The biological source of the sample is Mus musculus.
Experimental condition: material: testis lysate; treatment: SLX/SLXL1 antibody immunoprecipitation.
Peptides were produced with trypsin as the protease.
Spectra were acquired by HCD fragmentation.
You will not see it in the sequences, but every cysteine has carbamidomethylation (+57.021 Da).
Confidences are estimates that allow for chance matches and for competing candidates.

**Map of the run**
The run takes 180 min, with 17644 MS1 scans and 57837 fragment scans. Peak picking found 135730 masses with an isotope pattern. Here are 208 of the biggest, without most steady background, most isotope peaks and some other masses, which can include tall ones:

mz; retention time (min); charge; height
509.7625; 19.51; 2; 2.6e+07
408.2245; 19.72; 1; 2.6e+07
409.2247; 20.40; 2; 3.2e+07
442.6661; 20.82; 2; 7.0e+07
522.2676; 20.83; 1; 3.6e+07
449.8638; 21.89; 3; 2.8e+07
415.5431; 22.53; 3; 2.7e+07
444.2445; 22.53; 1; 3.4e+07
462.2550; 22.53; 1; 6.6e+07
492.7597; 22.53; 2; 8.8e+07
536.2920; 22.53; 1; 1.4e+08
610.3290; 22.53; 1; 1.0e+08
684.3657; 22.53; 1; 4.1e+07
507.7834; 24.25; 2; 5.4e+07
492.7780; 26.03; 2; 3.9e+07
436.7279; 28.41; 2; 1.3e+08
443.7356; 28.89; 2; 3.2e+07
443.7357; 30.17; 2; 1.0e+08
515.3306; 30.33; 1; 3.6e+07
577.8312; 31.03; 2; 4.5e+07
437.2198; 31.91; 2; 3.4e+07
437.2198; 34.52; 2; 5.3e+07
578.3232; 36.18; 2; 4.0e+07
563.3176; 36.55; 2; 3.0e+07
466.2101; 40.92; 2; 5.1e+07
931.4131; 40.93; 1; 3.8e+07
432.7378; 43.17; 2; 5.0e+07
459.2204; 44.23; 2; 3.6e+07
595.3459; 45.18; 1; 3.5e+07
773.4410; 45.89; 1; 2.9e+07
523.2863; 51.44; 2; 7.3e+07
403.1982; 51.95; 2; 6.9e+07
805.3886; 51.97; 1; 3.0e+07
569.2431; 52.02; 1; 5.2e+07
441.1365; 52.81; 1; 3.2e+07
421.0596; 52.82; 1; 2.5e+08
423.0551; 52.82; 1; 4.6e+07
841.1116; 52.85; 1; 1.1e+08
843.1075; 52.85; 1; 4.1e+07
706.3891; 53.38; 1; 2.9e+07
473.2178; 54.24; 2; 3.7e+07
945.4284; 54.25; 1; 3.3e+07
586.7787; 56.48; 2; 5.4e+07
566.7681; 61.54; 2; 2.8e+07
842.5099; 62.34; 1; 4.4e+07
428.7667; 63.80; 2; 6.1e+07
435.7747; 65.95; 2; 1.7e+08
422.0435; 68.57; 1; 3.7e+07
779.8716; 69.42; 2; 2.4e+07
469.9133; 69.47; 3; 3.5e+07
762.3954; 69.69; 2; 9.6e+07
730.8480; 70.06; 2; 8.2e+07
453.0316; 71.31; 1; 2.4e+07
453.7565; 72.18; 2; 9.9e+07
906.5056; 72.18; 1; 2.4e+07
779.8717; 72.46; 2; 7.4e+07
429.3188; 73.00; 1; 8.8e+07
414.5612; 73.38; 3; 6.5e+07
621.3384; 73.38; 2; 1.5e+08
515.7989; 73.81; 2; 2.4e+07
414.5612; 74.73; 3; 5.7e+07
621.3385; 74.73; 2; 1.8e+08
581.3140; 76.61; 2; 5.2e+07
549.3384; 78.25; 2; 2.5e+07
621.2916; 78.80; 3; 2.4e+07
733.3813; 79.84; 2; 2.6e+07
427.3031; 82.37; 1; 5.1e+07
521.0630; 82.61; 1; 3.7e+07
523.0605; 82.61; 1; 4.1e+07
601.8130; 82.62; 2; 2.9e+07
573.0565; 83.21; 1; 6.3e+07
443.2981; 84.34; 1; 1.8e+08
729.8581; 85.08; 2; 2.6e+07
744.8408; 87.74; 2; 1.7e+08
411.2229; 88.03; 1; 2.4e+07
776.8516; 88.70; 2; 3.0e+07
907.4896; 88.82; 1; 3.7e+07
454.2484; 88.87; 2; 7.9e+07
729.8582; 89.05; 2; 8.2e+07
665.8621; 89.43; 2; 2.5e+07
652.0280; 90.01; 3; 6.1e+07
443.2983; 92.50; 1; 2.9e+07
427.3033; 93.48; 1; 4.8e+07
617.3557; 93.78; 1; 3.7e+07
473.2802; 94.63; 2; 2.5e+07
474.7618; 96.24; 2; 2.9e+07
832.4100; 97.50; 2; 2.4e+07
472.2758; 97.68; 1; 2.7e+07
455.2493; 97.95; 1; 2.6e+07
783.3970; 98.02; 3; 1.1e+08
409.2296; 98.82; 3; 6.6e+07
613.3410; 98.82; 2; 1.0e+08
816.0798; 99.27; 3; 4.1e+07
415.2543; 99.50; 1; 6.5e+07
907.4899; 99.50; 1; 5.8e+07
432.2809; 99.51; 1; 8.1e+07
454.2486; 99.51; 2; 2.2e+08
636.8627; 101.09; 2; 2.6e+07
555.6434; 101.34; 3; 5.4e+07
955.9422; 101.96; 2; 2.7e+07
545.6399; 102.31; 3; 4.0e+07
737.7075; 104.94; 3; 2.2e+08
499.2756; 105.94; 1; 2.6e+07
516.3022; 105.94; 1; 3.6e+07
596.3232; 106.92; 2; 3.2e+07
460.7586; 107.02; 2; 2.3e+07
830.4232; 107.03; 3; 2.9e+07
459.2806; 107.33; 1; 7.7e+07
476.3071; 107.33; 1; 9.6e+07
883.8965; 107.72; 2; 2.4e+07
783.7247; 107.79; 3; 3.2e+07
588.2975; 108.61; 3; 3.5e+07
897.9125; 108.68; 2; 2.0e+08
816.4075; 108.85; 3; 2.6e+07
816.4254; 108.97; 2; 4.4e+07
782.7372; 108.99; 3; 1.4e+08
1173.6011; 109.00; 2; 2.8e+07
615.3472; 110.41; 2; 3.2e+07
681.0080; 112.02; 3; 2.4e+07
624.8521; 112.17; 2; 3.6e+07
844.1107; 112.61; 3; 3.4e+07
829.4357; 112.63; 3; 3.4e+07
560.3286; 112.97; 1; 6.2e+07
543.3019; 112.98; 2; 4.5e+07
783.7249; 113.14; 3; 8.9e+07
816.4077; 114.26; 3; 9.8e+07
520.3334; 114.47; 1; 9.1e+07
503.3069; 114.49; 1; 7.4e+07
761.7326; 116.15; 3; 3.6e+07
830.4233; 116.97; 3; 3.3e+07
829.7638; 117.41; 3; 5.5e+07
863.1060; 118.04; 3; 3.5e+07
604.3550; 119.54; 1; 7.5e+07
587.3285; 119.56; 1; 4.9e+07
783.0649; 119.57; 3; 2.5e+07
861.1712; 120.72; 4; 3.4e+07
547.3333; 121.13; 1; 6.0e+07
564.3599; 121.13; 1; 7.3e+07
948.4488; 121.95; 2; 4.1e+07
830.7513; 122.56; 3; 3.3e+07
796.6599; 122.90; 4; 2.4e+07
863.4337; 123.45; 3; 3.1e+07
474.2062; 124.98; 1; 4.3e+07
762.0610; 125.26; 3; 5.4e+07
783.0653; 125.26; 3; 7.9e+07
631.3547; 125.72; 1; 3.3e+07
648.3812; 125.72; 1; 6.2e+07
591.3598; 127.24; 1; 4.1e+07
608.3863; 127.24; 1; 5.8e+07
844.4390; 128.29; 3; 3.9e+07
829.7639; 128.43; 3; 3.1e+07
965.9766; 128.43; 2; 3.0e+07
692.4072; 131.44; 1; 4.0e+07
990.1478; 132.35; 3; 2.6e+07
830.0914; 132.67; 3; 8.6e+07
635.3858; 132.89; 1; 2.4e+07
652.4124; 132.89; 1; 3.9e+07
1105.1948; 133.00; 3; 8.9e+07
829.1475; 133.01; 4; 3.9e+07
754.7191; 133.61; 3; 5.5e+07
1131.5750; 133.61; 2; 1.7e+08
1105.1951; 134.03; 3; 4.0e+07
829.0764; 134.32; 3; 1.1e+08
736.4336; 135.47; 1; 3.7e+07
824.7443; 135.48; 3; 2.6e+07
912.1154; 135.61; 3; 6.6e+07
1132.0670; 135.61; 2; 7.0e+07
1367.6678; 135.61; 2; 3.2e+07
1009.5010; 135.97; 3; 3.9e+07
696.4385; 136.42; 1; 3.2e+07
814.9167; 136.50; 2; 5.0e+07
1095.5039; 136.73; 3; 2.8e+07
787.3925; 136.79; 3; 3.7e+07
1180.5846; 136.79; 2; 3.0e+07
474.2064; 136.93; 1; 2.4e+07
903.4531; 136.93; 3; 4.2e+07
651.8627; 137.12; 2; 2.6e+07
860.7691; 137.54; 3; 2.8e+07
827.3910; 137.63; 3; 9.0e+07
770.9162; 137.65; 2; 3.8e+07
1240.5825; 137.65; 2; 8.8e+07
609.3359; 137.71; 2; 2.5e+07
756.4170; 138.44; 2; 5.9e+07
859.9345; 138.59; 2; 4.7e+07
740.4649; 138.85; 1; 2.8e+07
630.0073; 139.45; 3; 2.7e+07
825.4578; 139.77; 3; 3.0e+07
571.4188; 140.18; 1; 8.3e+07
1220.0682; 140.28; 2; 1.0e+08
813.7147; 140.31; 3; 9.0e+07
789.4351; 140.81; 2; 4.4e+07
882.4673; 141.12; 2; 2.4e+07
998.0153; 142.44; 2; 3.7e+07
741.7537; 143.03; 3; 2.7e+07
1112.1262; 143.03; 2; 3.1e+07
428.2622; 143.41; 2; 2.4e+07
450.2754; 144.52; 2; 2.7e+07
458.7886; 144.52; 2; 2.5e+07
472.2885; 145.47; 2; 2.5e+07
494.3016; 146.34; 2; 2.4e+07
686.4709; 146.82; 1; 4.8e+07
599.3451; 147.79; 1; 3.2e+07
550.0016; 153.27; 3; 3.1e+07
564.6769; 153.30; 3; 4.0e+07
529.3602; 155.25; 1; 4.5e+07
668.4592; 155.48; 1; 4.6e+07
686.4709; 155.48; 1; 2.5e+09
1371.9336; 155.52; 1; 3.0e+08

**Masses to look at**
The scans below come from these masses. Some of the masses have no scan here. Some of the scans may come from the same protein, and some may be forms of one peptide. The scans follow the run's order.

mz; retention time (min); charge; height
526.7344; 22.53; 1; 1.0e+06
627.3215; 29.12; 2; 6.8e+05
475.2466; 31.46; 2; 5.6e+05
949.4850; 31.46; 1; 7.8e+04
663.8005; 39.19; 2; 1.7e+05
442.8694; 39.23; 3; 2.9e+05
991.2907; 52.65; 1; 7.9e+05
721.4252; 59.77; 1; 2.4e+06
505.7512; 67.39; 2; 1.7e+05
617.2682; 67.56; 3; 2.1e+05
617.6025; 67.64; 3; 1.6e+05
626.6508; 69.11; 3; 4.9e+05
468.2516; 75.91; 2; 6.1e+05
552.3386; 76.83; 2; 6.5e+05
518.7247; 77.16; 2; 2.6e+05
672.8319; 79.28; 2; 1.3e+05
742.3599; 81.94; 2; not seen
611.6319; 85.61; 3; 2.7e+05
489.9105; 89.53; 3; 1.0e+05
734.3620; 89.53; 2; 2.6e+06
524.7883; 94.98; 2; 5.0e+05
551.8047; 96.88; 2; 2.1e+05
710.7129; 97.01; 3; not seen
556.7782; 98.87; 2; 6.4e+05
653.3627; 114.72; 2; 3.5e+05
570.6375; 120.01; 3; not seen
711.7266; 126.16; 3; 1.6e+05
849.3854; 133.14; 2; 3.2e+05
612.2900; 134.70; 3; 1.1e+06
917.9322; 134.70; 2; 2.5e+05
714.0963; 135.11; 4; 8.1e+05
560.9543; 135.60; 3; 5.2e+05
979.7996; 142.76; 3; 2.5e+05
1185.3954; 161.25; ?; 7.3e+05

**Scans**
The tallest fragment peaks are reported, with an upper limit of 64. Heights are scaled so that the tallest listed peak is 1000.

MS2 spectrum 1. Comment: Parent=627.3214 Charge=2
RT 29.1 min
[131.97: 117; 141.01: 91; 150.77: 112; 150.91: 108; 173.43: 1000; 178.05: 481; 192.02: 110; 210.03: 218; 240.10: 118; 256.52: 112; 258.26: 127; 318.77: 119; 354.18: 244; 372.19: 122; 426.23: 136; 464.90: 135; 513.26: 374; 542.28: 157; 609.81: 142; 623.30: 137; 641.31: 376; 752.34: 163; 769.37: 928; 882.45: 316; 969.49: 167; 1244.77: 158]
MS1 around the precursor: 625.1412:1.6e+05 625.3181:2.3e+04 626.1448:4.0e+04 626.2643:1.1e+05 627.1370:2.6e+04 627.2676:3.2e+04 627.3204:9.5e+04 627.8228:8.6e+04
Fragment annotation: {"b_4-H2O": 354.18, "b_4": 372.19, "y_3": 426.23, "y_4": 513.26, "y_9 2+": 542.28, "y_5-H2O": 623.30, "y_5": 641.31, "y_6-NH3": 752.34, "y_6": 769.37, "y_7": 882.45, "y_8": 969.49}
Peptide: LGNSIQQSHNR (0.99)
Protein: Tripartite motif-containing 80 (Trim80, Q3V061)

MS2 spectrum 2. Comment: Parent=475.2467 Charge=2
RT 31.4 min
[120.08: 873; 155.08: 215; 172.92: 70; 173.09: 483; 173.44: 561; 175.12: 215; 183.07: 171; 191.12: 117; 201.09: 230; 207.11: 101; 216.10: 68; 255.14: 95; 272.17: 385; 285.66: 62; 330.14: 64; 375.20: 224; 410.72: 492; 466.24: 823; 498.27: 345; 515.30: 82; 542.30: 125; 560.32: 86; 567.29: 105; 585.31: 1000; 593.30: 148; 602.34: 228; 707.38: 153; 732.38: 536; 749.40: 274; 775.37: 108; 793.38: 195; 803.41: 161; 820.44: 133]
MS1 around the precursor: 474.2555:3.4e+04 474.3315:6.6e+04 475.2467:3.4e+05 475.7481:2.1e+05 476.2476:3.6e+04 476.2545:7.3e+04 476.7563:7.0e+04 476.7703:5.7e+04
Fragment annotation: {"Imm-F": 120.08, "a_2": 173.09, "y_1": 175.12, "b_2-H2O": 183.07, "b_2": 201.09, "y_2-NH3": 255.14, "y_2": 272.17, "b_3-H2O": 330.14, "y_6 2+": 375.20, "y_7 2+": 410.72, "p-H2O 2+": 466.24, "y_4-NH3": 498.27, "y_4": 515.30, "y_5-NH3": 585.31, "y_5": 602.34, "y_6-NH3": 732.38, "y_6": 749.40, "b_7": 775.37, "y_7-NH3": 803.41, "y_7": 820.44}
Peptide: EAFSSRPR (0.99)
Protein: Tripartite motif-containing 80 (Trim80, Q3V061)

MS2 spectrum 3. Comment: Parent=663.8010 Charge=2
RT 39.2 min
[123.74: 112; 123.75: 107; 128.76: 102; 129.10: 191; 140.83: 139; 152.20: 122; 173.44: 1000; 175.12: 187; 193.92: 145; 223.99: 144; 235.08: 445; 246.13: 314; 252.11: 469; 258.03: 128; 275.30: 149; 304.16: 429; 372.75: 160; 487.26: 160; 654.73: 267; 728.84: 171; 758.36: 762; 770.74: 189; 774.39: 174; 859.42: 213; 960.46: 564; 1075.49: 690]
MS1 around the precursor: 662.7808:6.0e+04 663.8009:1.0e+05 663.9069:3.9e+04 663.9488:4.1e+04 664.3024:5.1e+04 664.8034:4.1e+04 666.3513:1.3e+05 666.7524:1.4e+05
Fragment annotation: {"y_1": 175.12, "b_2-NH3": 235.08, "b_2": 252.11, "y_2": 304.16, "y_6": 758.36, "y_7": 859.42, "y_8": 960.46, "y_9": 1075.49}
Peptide: NHDTTPLEDER (0.99)
Protein: Tripartite motif-containing 80 (Trim80, Q3V061)

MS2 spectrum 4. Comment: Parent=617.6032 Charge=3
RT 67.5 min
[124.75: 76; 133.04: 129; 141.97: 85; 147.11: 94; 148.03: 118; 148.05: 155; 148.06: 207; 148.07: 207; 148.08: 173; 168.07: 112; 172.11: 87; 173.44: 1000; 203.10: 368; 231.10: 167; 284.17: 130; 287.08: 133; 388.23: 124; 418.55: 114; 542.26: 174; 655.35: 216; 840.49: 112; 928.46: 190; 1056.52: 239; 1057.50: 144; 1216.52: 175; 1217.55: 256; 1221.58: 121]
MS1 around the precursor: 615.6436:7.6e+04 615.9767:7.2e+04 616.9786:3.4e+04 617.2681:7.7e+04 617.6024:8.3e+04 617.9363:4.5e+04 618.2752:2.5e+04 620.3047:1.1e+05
Fragment annotation: {"Imm-C(cam)": 133.04, "y_1": 147.11, "a_2": 203.10, "b_2": 231.10, "y_2": 284.17, "y_4": 542.26, "y_5": 655.35, "y_7": 928.46, "y_9": 1056.52}
Peptide: TEGSCVCGACLLEEHK via the M+1 peak (0.90)
Protein: Tripartite motif-containing 80 (Trim80, Q3V061)

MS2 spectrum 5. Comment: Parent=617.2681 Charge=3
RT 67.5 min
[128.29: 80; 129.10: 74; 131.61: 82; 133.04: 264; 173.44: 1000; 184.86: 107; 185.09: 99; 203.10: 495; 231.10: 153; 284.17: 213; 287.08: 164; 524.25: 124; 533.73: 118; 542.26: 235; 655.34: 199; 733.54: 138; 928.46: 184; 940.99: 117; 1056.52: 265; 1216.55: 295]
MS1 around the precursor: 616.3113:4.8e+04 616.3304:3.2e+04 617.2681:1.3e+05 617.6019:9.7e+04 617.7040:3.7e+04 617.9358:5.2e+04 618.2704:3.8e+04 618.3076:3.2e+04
Fragment annotation: {"y_1-H2O": 129.10, "Imm-C(cam)": 133.04, "a_2": 203.10, "b_2": 231.10, "y_2": 284.17, "y_4-H2O": 524.25, "y_4": 542.26, "y_5": 655.34, "y_7": 928.46, "y_9": 1056.52, "y_10": 1216.55}
Peptide: TEGSCVCGACLLEEHK (0.90)
Protein: Tripartite motif-containing 80 (Trim80, Q3V061)

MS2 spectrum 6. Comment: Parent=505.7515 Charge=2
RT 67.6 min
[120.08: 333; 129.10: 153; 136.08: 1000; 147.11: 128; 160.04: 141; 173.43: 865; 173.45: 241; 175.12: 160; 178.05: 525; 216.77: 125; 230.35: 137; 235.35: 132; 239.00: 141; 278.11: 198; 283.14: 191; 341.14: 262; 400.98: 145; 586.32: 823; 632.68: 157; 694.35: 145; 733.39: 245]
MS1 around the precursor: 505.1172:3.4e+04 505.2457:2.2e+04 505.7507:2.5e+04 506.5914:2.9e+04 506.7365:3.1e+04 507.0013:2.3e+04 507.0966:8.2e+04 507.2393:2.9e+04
Fragment annotation: {"Imm-F": 120.08, "y_1-H2O": 129.10, "Imm-Y": 136.08, "y_1": 147.11, "b_3": 278.11, "internal-PEN": 341.14, "y_5": 586.32, "y_6": 733.39}
Peptide: GGYFPENVK (0.75) / none of these (0.25)
Protein: Protein flightless-1 homolog (Flii, Q9JJ28), if the peptide is right

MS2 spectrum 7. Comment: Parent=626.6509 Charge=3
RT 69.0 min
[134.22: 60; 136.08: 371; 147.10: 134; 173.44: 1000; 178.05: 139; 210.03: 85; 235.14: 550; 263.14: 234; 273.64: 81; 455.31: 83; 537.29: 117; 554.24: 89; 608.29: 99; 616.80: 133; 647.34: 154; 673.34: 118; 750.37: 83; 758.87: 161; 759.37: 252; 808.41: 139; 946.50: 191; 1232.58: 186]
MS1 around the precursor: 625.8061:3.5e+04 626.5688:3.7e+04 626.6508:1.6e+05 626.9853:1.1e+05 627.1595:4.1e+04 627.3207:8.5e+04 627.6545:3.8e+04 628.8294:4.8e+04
Fragment annotation: {"Imm-Y": 136.08, "a_2": 235.14, "b_2": 263.14, "y_4 2+": 273.64, "y_11-NH3 2+": 608.29, "y_11 2+": 616.80, "y_5": 647.34, "y_12 2+": 673.34, "y_14 2+": 758.87, "y_14 2+ M+1": 759.37, "y_15 2+": 808.41, "y_8": 946.50, "y_11": 1232.58}
Peptide: VYVGNLGNN[+0.9840]GNKTELER (0.75) / VYVGNLGN[+0.9840]NGNKTELER (0.10)
These differ only in where the modification sits.
Protein: Serine/arginine-rich splicing factor 3 (Srsf3, P84104)

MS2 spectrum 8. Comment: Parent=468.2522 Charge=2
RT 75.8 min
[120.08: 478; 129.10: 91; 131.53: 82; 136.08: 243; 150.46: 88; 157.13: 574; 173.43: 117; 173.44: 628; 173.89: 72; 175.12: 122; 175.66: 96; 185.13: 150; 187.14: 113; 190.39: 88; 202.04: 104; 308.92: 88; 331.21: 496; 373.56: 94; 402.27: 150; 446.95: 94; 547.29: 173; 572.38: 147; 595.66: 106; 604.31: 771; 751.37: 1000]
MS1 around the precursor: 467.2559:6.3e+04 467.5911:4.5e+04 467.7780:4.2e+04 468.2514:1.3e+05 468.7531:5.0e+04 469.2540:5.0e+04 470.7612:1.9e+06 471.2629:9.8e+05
Fragment annotation: {"Imm-F": 120.08, "a_2": 157.13, "y_1": 175.12, "b_2": 185.13, "y_3": 331.21, "y_5": 547.29, "y_6": 604.31, "y_7": 751.37}
Peptide: ALFGTDGVR (0.99)
Protein: Nucleoside diphosphate kinase homolog 7 (Nme7, Q9QXL8)

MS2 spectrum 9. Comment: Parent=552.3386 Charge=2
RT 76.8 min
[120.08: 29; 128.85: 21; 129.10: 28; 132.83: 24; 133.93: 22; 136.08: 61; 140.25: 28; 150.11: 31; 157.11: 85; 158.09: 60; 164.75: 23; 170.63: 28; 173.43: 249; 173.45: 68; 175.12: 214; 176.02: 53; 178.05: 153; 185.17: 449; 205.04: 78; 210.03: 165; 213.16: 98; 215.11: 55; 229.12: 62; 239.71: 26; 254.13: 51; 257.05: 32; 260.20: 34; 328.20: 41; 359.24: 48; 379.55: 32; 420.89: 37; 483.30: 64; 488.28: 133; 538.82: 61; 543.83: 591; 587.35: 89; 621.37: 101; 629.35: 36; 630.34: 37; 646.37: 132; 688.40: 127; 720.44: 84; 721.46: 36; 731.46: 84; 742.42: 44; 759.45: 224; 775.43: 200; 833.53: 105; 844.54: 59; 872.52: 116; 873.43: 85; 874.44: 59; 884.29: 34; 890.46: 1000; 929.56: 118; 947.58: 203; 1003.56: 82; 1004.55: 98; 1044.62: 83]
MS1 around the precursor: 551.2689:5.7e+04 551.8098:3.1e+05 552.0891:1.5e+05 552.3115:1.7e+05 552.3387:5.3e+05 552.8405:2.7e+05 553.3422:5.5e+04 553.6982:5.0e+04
Fragment annotation: {"Imm-Y": 136.08, "y_1-H2O": 157.11, "y_1-NH3": 158.09, "y_1": 175.12, "y_2-NH3": 215.11, "b_2-NH3": 254.13, "y_3-NH3": 328.20, "b_4": 483.30, "p-NH3 2+": 543.83, "y_5": 621.37, "b_5-NH3": 629.35, "b_5": 646.37, "y_6": 720.44, "a_6": 731.46, "b_6-NH3": 742.42, "b_6": 759.45, "y_7": 833.53, "a_7": 844.54, "b_7": 872.52, "b_8": 929.56, "y_8": 947.58}
Peptide: RNIVYLLGR (0.99)
Protein: Tripartite motif-containing 80 (Trim80, Q3V061)

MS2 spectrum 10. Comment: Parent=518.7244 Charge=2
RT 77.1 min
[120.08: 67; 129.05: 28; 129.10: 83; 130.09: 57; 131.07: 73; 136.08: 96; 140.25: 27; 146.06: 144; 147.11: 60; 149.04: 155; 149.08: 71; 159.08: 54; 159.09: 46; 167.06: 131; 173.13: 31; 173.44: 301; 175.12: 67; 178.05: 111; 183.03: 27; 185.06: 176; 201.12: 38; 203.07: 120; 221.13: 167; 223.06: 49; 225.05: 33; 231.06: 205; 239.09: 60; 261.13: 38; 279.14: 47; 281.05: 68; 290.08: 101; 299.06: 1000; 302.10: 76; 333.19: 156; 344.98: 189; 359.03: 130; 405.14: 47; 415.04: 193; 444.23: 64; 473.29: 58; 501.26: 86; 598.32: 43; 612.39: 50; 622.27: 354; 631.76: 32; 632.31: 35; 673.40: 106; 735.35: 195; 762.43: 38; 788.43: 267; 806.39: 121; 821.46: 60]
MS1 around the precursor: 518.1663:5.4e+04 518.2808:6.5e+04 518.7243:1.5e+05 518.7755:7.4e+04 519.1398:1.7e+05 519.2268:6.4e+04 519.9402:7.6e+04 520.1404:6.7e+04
Fragment annotation: {"y_1-H2O": 129.10, "y_1-NH3": 130.09, "y_1": 147.11, "Imm-W": 159.09, "a_2": 203.07, "b_2": 231.06, "b_3": 302.10, "y_2": 333.19, "y_3-H2O": 444.23, "y_4": 622.27, "y_5": 735.35, "y_6": 806.39}
Peptide: DDAICEWK (0.99)
Protein: Nucleoside diphosphate kinase homolog 7 (Nme7, Q9QXL8)

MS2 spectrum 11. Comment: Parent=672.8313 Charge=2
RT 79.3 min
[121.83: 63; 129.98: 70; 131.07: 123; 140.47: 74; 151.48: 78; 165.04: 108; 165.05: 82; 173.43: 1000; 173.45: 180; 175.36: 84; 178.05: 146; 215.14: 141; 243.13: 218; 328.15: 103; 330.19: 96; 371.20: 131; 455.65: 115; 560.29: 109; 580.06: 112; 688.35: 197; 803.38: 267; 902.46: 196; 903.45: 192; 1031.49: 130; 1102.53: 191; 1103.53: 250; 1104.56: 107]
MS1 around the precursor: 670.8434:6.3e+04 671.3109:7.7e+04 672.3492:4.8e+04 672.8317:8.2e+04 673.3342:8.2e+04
Fragment annotation: {"a_2": 215.14, "b_2": 243.13, "y_4": 560.29, "y_5": 688.35, "y_6": 803.38, "y_7": 902.46, "y_8": 1031.49, "y_9": 1102.53, "y_9 M+1": 1103.53}
Peptide: LEAEVDQWQAR (0.99)
Protein: Coiled-coil domain containing 150 (Ccdc150, A0A571BEL4)

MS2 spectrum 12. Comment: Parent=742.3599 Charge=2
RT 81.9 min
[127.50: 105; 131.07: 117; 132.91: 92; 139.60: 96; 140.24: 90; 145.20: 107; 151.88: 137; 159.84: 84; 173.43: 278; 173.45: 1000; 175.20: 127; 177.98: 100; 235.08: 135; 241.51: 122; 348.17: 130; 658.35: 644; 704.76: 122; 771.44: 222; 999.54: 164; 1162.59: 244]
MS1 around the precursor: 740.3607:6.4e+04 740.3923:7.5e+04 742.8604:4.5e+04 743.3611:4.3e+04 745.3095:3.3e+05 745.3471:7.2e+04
Fragment annotation: {"b_2": 235.08, "y_6": 658.35, "y_7": 771.44, "y_9": 999.54}
Peptide: M[+15.9949]SSYEVLPGTVER (0.90)
Protein: Tripartite motif-containing 80 (Trim80, Q3V061)

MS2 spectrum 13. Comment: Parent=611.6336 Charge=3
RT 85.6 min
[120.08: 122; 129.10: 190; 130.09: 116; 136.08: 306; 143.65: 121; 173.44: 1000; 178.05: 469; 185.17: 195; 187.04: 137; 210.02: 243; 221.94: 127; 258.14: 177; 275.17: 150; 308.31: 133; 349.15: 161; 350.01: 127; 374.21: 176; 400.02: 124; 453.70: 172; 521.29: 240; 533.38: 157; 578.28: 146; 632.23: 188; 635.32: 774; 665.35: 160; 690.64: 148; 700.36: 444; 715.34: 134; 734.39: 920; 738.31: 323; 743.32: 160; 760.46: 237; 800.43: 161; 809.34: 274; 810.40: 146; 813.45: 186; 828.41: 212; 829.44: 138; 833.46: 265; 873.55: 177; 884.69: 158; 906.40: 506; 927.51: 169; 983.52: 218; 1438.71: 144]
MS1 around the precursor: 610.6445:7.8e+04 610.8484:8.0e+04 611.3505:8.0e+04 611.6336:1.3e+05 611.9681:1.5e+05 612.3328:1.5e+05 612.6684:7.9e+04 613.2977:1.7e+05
Fragment annotation: {"y_1-H2O": 129.10, "y_1-NH3": 130.09, "Imm-Y": 136.08, "a_2": 185.17, "y_2-NH3": 258.14, "y_2": 275.17, "y_8 2+": 453.70, "y_5": 578.28, "internal-PACSTD": 632.23, "y_6": 738.31, "y_7": 809.34, "b_7-H2O": 810.40, "y_8": 906.40, "b_8": 927.51}
Peptide: LVDLHSYVPACSTDQK (0.90)
Protein: Sperm flagellar 1 like (Spef1l, Q3V2J1)
Apparently also in the isolation window: KLQESNLSTVVNFQAR, charge 3, m/z 612.00; its peaks: y_3 374.21, y_5 635.32, b_6 700.36, y_6 734.39, b_7 813.45, y_7 833.46

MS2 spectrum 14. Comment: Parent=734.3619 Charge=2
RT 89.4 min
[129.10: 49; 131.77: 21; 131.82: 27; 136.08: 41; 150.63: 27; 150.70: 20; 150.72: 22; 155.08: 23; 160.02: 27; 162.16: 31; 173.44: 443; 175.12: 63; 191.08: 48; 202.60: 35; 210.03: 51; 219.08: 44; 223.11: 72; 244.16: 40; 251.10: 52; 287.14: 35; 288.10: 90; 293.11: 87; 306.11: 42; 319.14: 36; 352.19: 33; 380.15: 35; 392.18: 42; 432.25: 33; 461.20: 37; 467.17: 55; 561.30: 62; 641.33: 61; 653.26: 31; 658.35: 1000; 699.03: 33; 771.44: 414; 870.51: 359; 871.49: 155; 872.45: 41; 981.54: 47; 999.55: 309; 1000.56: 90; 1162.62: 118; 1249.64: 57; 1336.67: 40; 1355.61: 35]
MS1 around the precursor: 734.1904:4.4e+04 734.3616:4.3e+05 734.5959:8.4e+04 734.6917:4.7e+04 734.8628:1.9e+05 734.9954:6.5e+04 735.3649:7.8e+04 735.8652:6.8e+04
Relative to scan 12, the neutral mass is about 16.00 Da lighter. Recurring here: that scan's y_6, y_7 and y_9. Moved by the same mass: that scan's b_2 to 219.08.
Fragment annotation: {"Imm-Y": 136.08, "internal-PG": 155.08, "y_1": 175.12, "a_2": 191.08, "b_2": 219.08, "internal-SY-CO": 223.11, "internal-SY": 251.10, "y_2-NH3": 287.14, "b_3-H2O": 288.10, "internal-YE": 293.11, "b_3": 306.11, "internal-SYE": 380.15, "internal-YEV": 392.18, "y_5": 561.30, "y_6-NH3": 641.33, "y_6": 658.35, "y_7": 771.44, "y_8": 870.51, "y_9-H2O": 981.54, "y_9": 999.55, "y_10": 1162.62, "y_11": 1249.64, "y_12": 1336.67}
Peptide: MSSYEVLPGTVER (0.99)
Protein: Tripartite motif-containing 80 (Trim80, Q3V061)

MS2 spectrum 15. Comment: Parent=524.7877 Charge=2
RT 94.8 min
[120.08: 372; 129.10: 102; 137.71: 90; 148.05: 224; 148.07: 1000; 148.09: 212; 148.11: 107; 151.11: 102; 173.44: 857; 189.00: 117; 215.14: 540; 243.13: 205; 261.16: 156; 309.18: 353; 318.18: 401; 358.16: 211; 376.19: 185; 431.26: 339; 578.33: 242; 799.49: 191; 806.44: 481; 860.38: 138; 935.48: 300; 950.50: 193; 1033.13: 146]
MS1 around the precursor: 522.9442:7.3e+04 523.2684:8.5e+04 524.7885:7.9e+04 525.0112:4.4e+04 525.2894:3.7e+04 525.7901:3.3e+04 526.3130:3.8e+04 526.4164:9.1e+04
Fragment annotation: {"Imm-F": 120.08, "y_1-H2O": 129.10, "a_2": 215.14, "b_2": 243.13, "y_2": 261.16, "y_3": 318.18, "b_3": 358.16, "internal-DLF": 376.19, "y_4": 431.26, "y_5": 578.33, "y_7": 806.44, "y_8": 935.48}
Peptide: LEDLFIGNK (0.99)
Protein: Nucleoside diphosphate kinase homolog 7 (Nme7, Q9QXL8)

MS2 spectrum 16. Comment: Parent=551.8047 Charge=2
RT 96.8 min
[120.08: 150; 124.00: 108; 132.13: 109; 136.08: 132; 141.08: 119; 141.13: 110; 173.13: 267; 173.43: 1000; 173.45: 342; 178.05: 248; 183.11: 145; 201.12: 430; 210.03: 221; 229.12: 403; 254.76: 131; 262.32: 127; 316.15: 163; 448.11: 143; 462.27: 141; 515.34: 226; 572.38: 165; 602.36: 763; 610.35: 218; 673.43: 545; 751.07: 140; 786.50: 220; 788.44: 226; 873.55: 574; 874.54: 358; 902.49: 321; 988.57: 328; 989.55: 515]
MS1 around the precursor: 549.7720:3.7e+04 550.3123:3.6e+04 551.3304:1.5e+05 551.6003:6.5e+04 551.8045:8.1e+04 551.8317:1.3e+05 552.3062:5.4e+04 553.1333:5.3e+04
Fragment annotation: {"a_2": 173.13, "b_2-H2O": 183.11, "b_2": 201.12, "y_4": 515.34, "y_5": 602.36, "y_6": 788.44, "y_7": 902.49}
Peptide: LSNWSLLNR (0.99)
Protein: Sperm flagellar 1 like (Spef1l, Q3V2J1)

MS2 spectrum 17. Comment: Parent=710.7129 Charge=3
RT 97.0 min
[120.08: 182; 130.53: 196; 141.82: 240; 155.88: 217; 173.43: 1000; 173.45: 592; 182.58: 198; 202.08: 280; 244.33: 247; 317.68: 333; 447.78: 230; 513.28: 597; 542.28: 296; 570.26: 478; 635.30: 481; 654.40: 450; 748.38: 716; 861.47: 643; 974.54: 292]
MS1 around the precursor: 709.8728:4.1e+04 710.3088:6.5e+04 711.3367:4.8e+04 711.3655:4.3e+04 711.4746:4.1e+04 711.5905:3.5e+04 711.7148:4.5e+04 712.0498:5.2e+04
Fragment annotation: {"b_9 2+": 513.28, "y_6": 635.30, "b_6": 654.40, "y_7": 748.38, "y_8": 861.47, "y_9": 974.54}
Peptide: KIQANVENQMLIIASDSQK (0.90)
Protein: Tripartite motif-containing 80 (Trim80, Q3V061)

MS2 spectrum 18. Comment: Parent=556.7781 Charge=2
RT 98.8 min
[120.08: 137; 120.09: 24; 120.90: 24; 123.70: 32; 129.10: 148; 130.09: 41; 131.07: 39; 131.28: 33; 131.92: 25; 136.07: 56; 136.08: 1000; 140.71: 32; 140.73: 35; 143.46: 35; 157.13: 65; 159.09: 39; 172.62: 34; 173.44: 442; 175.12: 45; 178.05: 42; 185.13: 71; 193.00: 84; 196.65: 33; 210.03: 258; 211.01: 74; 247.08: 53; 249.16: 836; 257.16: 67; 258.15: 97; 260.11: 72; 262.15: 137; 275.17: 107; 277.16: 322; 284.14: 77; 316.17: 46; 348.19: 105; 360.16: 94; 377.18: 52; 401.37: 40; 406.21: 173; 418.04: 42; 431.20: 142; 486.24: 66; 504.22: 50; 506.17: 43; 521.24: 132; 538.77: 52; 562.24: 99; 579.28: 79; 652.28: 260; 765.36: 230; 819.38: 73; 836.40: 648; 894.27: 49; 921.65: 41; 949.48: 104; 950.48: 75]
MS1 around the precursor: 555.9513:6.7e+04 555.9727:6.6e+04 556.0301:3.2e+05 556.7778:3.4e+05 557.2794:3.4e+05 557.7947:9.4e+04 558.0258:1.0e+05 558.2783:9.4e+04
Fragment annotation: {"y_1-H2O": 129.10, "y_1-NH3": 130.09, "Imm-Y": 136.08, "internal-LA-CO": 157.13, "internal-LA": 185.13, "internal-MD": 247.08, "a_2": 249.16, "y_2-H2O": 257.16, "y_2-NH3": 258.15, "internal-MQ": 260.11, "y_2": 275.17, "b_2": 277.16, "internal-ALM": 316.17, "b_3": 348.19, "internal-LMD": 360.16, "y_3": 406.21, "internal-ALMD": 431.20, "y_4-NH3": 504.22, "y_4": 521.24, "y_5": 652.28, "y_6": 765.36, "y_7-NH3": 819.38, "y_7": 836.40, "y_8": 949.48}
Peptide: YLALMDMQK (0.99)
Protein: Tripartite motif-containing 80 (Trim80, Q3V061)

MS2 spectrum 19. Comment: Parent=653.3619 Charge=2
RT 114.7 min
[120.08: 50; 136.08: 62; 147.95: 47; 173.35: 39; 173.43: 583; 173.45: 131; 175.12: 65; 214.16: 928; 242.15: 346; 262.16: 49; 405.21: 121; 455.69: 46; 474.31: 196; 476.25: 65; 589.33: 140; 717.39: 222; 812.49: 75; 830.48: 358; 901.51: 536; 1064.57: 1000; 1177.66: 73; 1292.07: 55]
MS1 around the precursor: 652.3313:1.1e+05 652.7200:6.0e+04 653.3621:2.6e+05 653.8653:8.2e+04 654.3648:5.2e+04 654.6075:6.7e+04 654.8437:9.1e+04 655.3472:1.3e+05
Fragment annotation: {"Imm-F": 120.08, "y_1": 175.12, "a_2": 214.16, "b_2": 242.15, "b_4": 476.25, "y_6": 830.48, "y_8": 1064.57}
Peptide: IQSFMPWIKR (0.90)
Protein: Cathepsin G (Ctsg, P28293)

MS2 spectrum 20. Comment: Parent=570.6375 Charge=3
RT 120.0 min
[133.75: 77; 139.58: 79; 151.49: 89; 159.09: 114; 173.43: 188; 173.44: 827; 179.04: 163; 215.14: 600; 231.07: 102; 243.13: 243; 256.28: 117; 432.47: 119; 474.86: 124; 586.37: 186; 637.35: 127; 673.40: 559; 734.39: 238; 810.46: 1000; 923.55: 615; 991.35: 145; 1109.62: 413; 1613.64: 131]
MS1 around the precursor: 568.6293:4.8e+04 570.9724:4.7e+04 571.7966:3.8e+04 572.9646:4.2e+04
Fragment annotation: {"Imm-W": 159.09, "a_2": 215.14, "b_2": 243.13, "y_5": 586.37, "y_6": 673.40, "y_13 2+": 734.39, "y_7": 810.46, "y_9": 1109.62}
Peptide: LEGDSVWLHSLLANR (0.90)
Protein: Tripartite motif-containing 80 (Trim80, Q3V061)

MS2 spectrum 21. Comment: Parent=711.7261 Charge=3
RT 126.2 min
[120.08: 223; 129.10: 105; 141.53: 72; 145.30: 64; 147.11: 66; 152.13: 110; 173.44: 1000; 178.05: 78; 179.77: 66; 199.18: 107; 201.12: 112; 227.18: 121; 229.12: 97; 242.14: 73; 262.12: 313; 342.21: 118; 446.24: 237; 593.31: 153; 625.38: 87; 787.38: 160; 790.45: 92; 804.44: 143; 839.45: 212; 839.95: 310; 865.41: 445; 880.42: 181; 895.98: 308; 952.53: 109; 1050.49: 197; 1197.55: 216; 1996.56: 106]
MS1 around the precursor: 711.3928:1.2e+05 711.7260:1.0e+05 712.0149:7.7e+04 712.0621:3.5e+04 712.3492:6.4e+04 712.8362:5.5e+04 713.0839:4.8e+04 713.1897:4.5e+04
Fragment annotation: {"Imm-F": 120.08, "y_1-H2O": 129.10, "y_1": 147.11, "a_2": 201.12, "b_2": 229.12, "b_3": 342.21, "y_15 2+": 839.45, "y_15 2+ M+1": 839.95, "y_16 2+": 895.98, "y_17 2+": 952.53}
Peptide: IDILASRPFLSEESSNLLK via the M+1 peak (0.90)
Protein: Coiled-coil domain containing 150 (Ccdc150, A0A571BEL4)

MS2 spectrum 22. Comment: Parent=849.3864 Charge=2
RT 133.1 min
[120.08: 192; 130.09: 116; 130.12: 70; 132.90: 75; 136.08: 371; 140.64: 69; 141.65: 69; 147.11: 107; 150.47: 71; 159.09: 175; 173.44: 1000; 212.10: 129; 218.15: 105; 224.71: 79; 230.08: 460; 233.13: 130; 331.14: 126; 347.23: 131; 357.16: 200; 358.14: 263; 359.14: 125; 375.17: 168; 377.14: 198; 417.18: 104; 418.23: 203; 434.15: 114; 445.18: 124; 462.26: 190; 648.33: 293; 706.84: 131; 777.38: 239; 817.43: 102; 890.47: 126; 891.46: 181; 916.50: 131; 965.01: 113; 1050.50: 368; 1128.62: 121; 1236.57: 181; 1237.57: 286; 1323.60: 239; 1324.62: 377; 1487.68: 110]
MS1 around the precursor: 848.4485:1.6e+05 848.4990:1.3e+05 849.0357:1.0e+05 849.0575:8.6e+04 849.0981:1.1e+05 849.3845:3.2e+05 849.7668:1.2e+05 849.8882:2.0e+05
Fragment annotation: {"y_1-NH3": 130.09, "Imm-Y": 136.08, "y_1": 147.11, "Imm-W": 159.09, "b_2": 212.10, "y_3": 347.23, "b_3-H2O": 357.16, "b_3-NH3": 358.14, "b_3": 375.17, "internal-SWC": 434.15, "b_4-NH3": 445.18, "y_4": 462.26, "y_5": 648.33, "y_6": 777.38, "y_7": 890.47, "y_8": 1050.50, "y_9": 1236.57, "y_10": 1323.60}
Peptide: NPYSWCLEWDSLK (0.99)
Protein: Tripartite motif-containing 80 (Trim80, Q3V061)

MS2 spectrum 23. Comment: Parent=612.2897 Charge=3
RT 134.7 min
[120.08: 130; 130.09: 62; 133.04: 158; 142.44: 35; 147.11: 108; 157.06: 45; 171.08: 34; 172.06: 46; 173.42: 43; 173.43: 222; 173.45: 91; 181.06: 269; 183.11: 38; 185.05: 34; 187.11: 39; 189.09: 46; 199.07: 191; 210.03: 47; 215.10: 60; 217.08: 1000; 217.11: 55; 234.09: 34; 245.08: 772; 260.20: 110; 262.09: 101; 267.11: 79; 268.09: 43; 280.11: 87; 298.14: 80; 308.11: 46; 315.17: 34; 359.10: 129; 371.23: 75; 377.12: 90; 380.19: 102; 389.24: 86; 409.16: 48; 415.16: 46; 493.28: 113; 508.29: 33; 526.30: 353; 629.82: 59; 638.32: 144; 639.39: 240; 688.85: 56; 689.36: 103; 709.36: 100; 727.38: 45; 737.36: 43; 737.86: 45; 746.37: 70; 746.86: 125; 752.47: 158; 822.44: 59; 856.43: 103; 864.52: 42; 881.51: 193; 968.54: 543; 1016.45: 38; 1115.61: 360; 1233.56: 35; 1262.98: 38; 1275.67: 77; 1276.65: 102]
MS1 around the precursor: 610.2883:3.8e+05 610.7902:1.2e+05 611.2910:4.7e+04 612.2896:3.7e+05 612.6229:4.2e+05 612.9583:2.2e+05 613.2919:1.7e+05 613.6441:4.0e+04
Fragment annotation: {"Imm-F": 120.08, "y_1-NH3": 130.09, "Imm-C(cam)": 133.04, "y_1": 147.11, "internal-VD-CO": 187.11, "internal-VD": 215.10, "a_2": 217.08, "internal-TC-CO": 234.09, "b_2": 245.08, "y_2": 260.20, "internal-TC": 262.09, "internal-HE": 267.11, "internal-CF-CO": 280.11, "internal-CF": 308.11, "internal-DTC-H2O": 359.10, "y_3-H2O": 371.23, "internal-DTC": 377.12, "internal-LHE": 380.19, "y_3": 389.24, "internal-TCF": 409.16, "internal-EILH": 493.28, "y_4-H2O": 508.29, "y_4": 526.30, "y_10-NH3 2+": 629.82, "y_10 2+": 638.32, "y_5": 639.39, "y_11 2+": 688.85, "y_12-H2O 2+": 737.36, "y_12-NH3 2+": 737.86, "y_12 2+": 746.37, "y_6": 752.47, "y_7": 881.51, "y_8": 968.54, "y_9": 1115.61}
Peptide: DEVDTCFSEILHEIK (0.99)
Protein: Tripartite motif-containing 80 (Trim80, Q3V061)

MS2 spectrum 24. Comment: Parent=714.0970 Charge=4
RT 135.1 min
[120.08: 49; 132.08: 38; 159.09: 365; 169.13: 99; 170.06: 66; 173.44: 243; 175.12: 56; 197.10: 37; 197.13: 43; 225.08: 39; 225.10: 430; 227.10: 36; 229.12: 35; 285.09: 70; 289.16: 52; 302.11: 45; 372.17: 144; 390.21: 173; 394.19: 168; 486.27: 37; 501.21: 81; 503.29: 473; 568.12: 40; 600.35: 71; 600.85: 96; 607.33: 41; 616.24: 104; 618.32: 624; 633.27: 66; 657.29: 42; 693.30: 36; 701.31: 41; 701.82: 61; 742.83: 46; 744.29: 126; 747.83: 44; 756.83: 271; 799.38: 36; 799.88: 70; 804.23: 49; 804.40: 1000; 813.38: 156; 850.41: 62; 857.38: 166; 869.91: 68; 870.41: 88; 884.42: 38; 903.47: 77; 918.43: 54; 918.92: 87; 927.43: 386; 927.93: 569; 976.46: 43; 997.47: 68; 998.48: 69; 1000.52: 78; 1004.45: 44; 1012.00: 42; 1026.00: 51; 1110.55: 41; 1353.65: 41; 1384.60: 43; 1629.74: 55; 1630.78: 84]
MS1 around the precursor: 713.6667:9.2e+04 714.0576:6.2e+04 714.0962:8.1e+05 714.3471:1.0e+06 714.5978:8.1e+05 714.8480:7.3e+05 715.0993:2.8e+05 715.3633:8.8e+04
Fragment annotation: {"Imm-F": 120.08, "Imm-W": 159.09, "internal-PV-CO": 169.13, "y_1": 175.12, "a_2": 197.10, "internal-PV": 197.13, "b_2": 225.10, "internal-LD": 229.12, "y_2": 289.16, "internal-WD": 302.11, "b_3": 372.17, "y_3": 390.21, "y_6-NH3 2+": 394.19, "y_4-NH3": 486.27, "b_4": 501.21, "y_4": 503.29, "b_5": 616.24, "y_5": 618.32, "b_6": 744.29, "b_12-H2O 2+": 747.83, "b_12 2+": 756.83, "y_6": 804.40, "b_13 2+": 813.38, "b_7": 857.38, "b_14 2+": 869.91, "b_14 2+ M+1": 870.41, "y_7": 903.47, "b_15-H2O 2+": 918.43, "b_15-NH3 2+": 918.92, "b_15 2+": 927.43, "b_15 2+ M+1": 927.93, "a_8": 976.46, "y_8": 1000.52, "b_8": 1004.45, "y_18-H2O 2+": 1110.55, "b_11": 1384.60}
Peptide: SHFEDQLFQDHQLLDPVWDLTNR (0.99)
Protein: Tripartite motif-containing 80 (Trim80, Q3V061)

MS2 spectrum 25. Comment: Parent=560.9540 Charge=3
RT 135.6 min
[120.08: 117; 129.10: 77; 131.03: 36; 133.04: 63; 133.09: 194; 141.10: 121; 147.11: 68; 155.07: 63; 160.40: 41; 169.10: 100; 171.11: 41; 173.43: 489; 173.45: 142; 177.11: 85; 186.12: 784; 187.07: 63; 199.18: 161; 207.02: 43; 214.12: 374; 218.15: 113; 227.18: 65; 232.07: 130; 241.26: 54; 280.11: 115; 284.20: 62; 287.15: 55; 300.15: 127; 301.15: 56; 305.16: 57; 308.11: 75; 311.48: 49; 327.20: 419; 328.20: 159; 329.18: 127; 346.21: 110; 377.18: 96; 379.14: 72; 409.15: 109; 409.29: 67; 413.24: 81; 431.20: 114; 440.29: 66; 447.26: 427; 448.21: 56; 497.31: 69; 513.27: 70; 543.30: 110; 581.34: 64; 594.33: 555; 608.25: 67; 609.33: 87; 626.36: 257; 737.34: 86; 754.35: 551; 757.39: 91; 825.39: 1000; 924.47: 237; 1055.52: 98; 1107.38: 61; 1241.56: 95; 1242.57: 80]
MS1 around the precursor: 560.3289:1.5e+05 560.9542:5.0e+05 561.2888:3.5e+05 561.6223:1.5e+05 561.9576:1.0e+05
Fragment annotation: {"Imm-F": 120.08, "y_1-H2O": 129.10, "Imm-C(cam)": 133.04, "y_1": 147.11, "internal-LG": 171.11, "a_2": 186.12, "internal-GE": 187.07, "internal-IL-CO": 199.18, "b_2": 214.12, "y_2": 218.15, "internal-IL": 227.18, "internal-AC": 232.07, "internal-CF-CO": 280.11, "internal-ILG": 284.20, "internal-LGE": 300.15, "internal-TQA": 301.15, "internal-CF": 308.11, "b_3": 327.20, "y_3-H2O": 328.20, "y_3-NH3": 329.18, "y_3": 346.21, "internal-FTQ": 377.18, "internal-CFT": 409.15, "internal-ILGE": 413.24, "internal-LGEM": 431.20, "b_4": 440.29, "y_4": 447.26, "b_5": 497.31, "y_5": 594.33, "b_6-NH3": 609.33, "b_6": 626.36, "y_6-NH3": 737.34, "y_6": 754.35, "b_7": 757.39, "y_7": 825.39, "y_8": 924.47, "y_9": 1055.52, "y_11": 1241.56}
Peptide: NVILGEMVACFTQAK (0.99)
Protein: Tripartite motif-containing 80 (Trim80, Q3V061)

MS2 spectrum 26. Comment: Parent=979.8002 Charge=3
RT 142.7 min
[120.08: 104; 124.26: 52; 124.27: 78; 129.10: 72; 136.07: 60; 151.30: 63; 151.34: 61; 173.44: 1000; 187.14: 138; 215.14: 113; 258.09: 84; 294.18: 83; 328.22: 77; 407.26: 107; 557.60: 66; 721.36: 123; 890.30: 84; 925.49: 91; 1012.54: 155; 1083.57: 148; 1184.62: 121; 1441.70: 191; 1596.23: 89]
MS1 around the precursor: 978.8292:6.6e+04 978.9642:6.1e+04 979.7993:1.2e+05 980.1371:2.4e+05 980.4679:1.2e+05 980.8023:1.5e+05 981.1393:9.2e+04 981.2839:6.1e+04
Fragment annotation: {"Imm-F": 120.08, "y_1-H2O": 129.10, "Imm-Y": 136.07, "a_2": 187.14, "b_2": 215.14, "internal-PC": 258.09, "y_2": 294.18, "b_3": 328.22, "y_3": 407.26, "y_12 2+": 721.36, "y_7": 925.49, "y_8": 1012.54, "y_9": 1083.57, "y_10": 1184.62, "y_12": 1441.70}
Peptide: TLLQNYCNLNFDPCTASEELFLFK (0.90)
Protein: Tripartite motif-containing 80 (Trim80, Q3V061)

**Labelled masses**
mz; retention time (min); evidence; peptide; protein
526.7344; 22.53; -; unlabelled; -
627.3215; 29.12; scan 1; LGNSIQQSHNR; Trim80
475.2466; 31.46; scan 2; EAFSSRPR; Trim80
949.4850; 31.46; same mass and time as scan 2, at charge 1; EAFSSRPR; Trim80
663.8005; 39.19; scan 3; NHDTTPLEDER; Trim80
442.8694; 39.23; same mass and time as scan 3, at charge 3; NHDTTPLEDER; Trim80
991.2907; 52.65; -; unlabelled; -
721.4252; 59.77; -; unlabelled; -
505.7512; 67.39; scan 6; GGYFPENVK (uncertain); Flii, if the peptide is right
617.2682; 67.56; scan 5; TEGSCVCGACLLEEHK; Trim80
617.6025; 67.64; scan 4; TEGSCVCGACLLEEHK via the M+1 peak; Trim80
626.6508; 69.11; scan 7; VYVGNLGNN[+0.9840]GNKTELER (site uncertain); Srsf3
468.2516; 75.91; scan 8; ALFGTDGVR; Nme7
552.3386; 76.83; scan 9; RNIVYLLGR; Trim80
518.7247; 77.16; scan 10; DDAICEWK; Nme7
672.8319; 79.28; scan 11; LEAEVDQWQAR; Ccdc150
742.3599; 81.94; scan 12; M[+15.9949]SSYEVLPGTVER; Trim80
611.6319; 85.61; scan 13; LVDLHSYVPACSTDQK; Spef1l
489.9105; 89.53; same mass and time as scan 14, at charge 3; MSSYEVLPGTVER; Trim80
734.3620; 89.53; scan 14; MSSYEVLPGTVER; Trim80
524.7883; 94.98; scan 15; LEDLFIGNK; Nme7
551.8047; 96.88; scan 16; LSNWSLLNR; Spef1l
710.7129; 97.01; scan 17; KIQANVENQMLIIASDSQK; Trim80
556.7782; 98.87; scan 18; YLALMDMQK; Trim80
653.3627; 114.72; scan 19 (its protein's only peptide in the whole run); IQSFMPWIKR; Ctsg (rests on one peptide)
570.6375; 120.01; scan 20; LEGDSVWLHSLLANR; Trim80
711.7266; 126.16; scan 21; IDILASRPFLSEESSNLLK via the M+1 peak; Ccdc150
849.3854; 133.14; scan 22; NPYSWCLEWDSLK; Trim80
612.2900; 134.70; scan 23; DEVDTCFSEILHEIK; Trim80
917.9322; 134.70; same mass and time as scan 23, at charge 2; DEVDTCFSEILHEIK; Trim80
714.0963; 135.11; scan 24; SHFEDQLFQDHQLLDPVWDLTNR; Trim80
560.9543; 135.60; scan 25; NVILGEMVACFTQAK; Trim80
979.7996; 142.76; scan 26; TLLQNYCNLNFDPCTASEELFLFK; Trim80
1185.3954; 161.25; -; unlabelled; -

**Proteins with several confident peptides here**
- Scans 1, 2, 3, 4, 5, 9, 12, 14, 17, 18, 20, 22, 23, 24, 25 and 26: 14 peptides of Tripartite motif-containing 80 (Trim80, Q3V061). These scans cover residues 22-30, 116-123, 127-141, 187-209, 224-250, 259-277, 294-308, 329-339, 343-357, 422-434, 436-459 and 529-550 of its 624 residues.
- Scans 8, 10 and 15: 3 peptides of Nucleoside diphosphate kinase homolog 7 (Nme7, Q9QXL8). These scans cover residues 76-84, 185-192 and 213-221 of its 395 residues.
- Scans 11 and 21: 2 peptides of Coiled-coil domain containing 150 (Ccdc150, A0A571BEL4). These scans cover residues 88-106 and 219-229 of its 582 residues.
- Scans 13 and 16: 2 peptides of Sperm flagellar 1 like (Spef1l, Q3V2J1). These scans cover residues 59-83 of its 307 residues.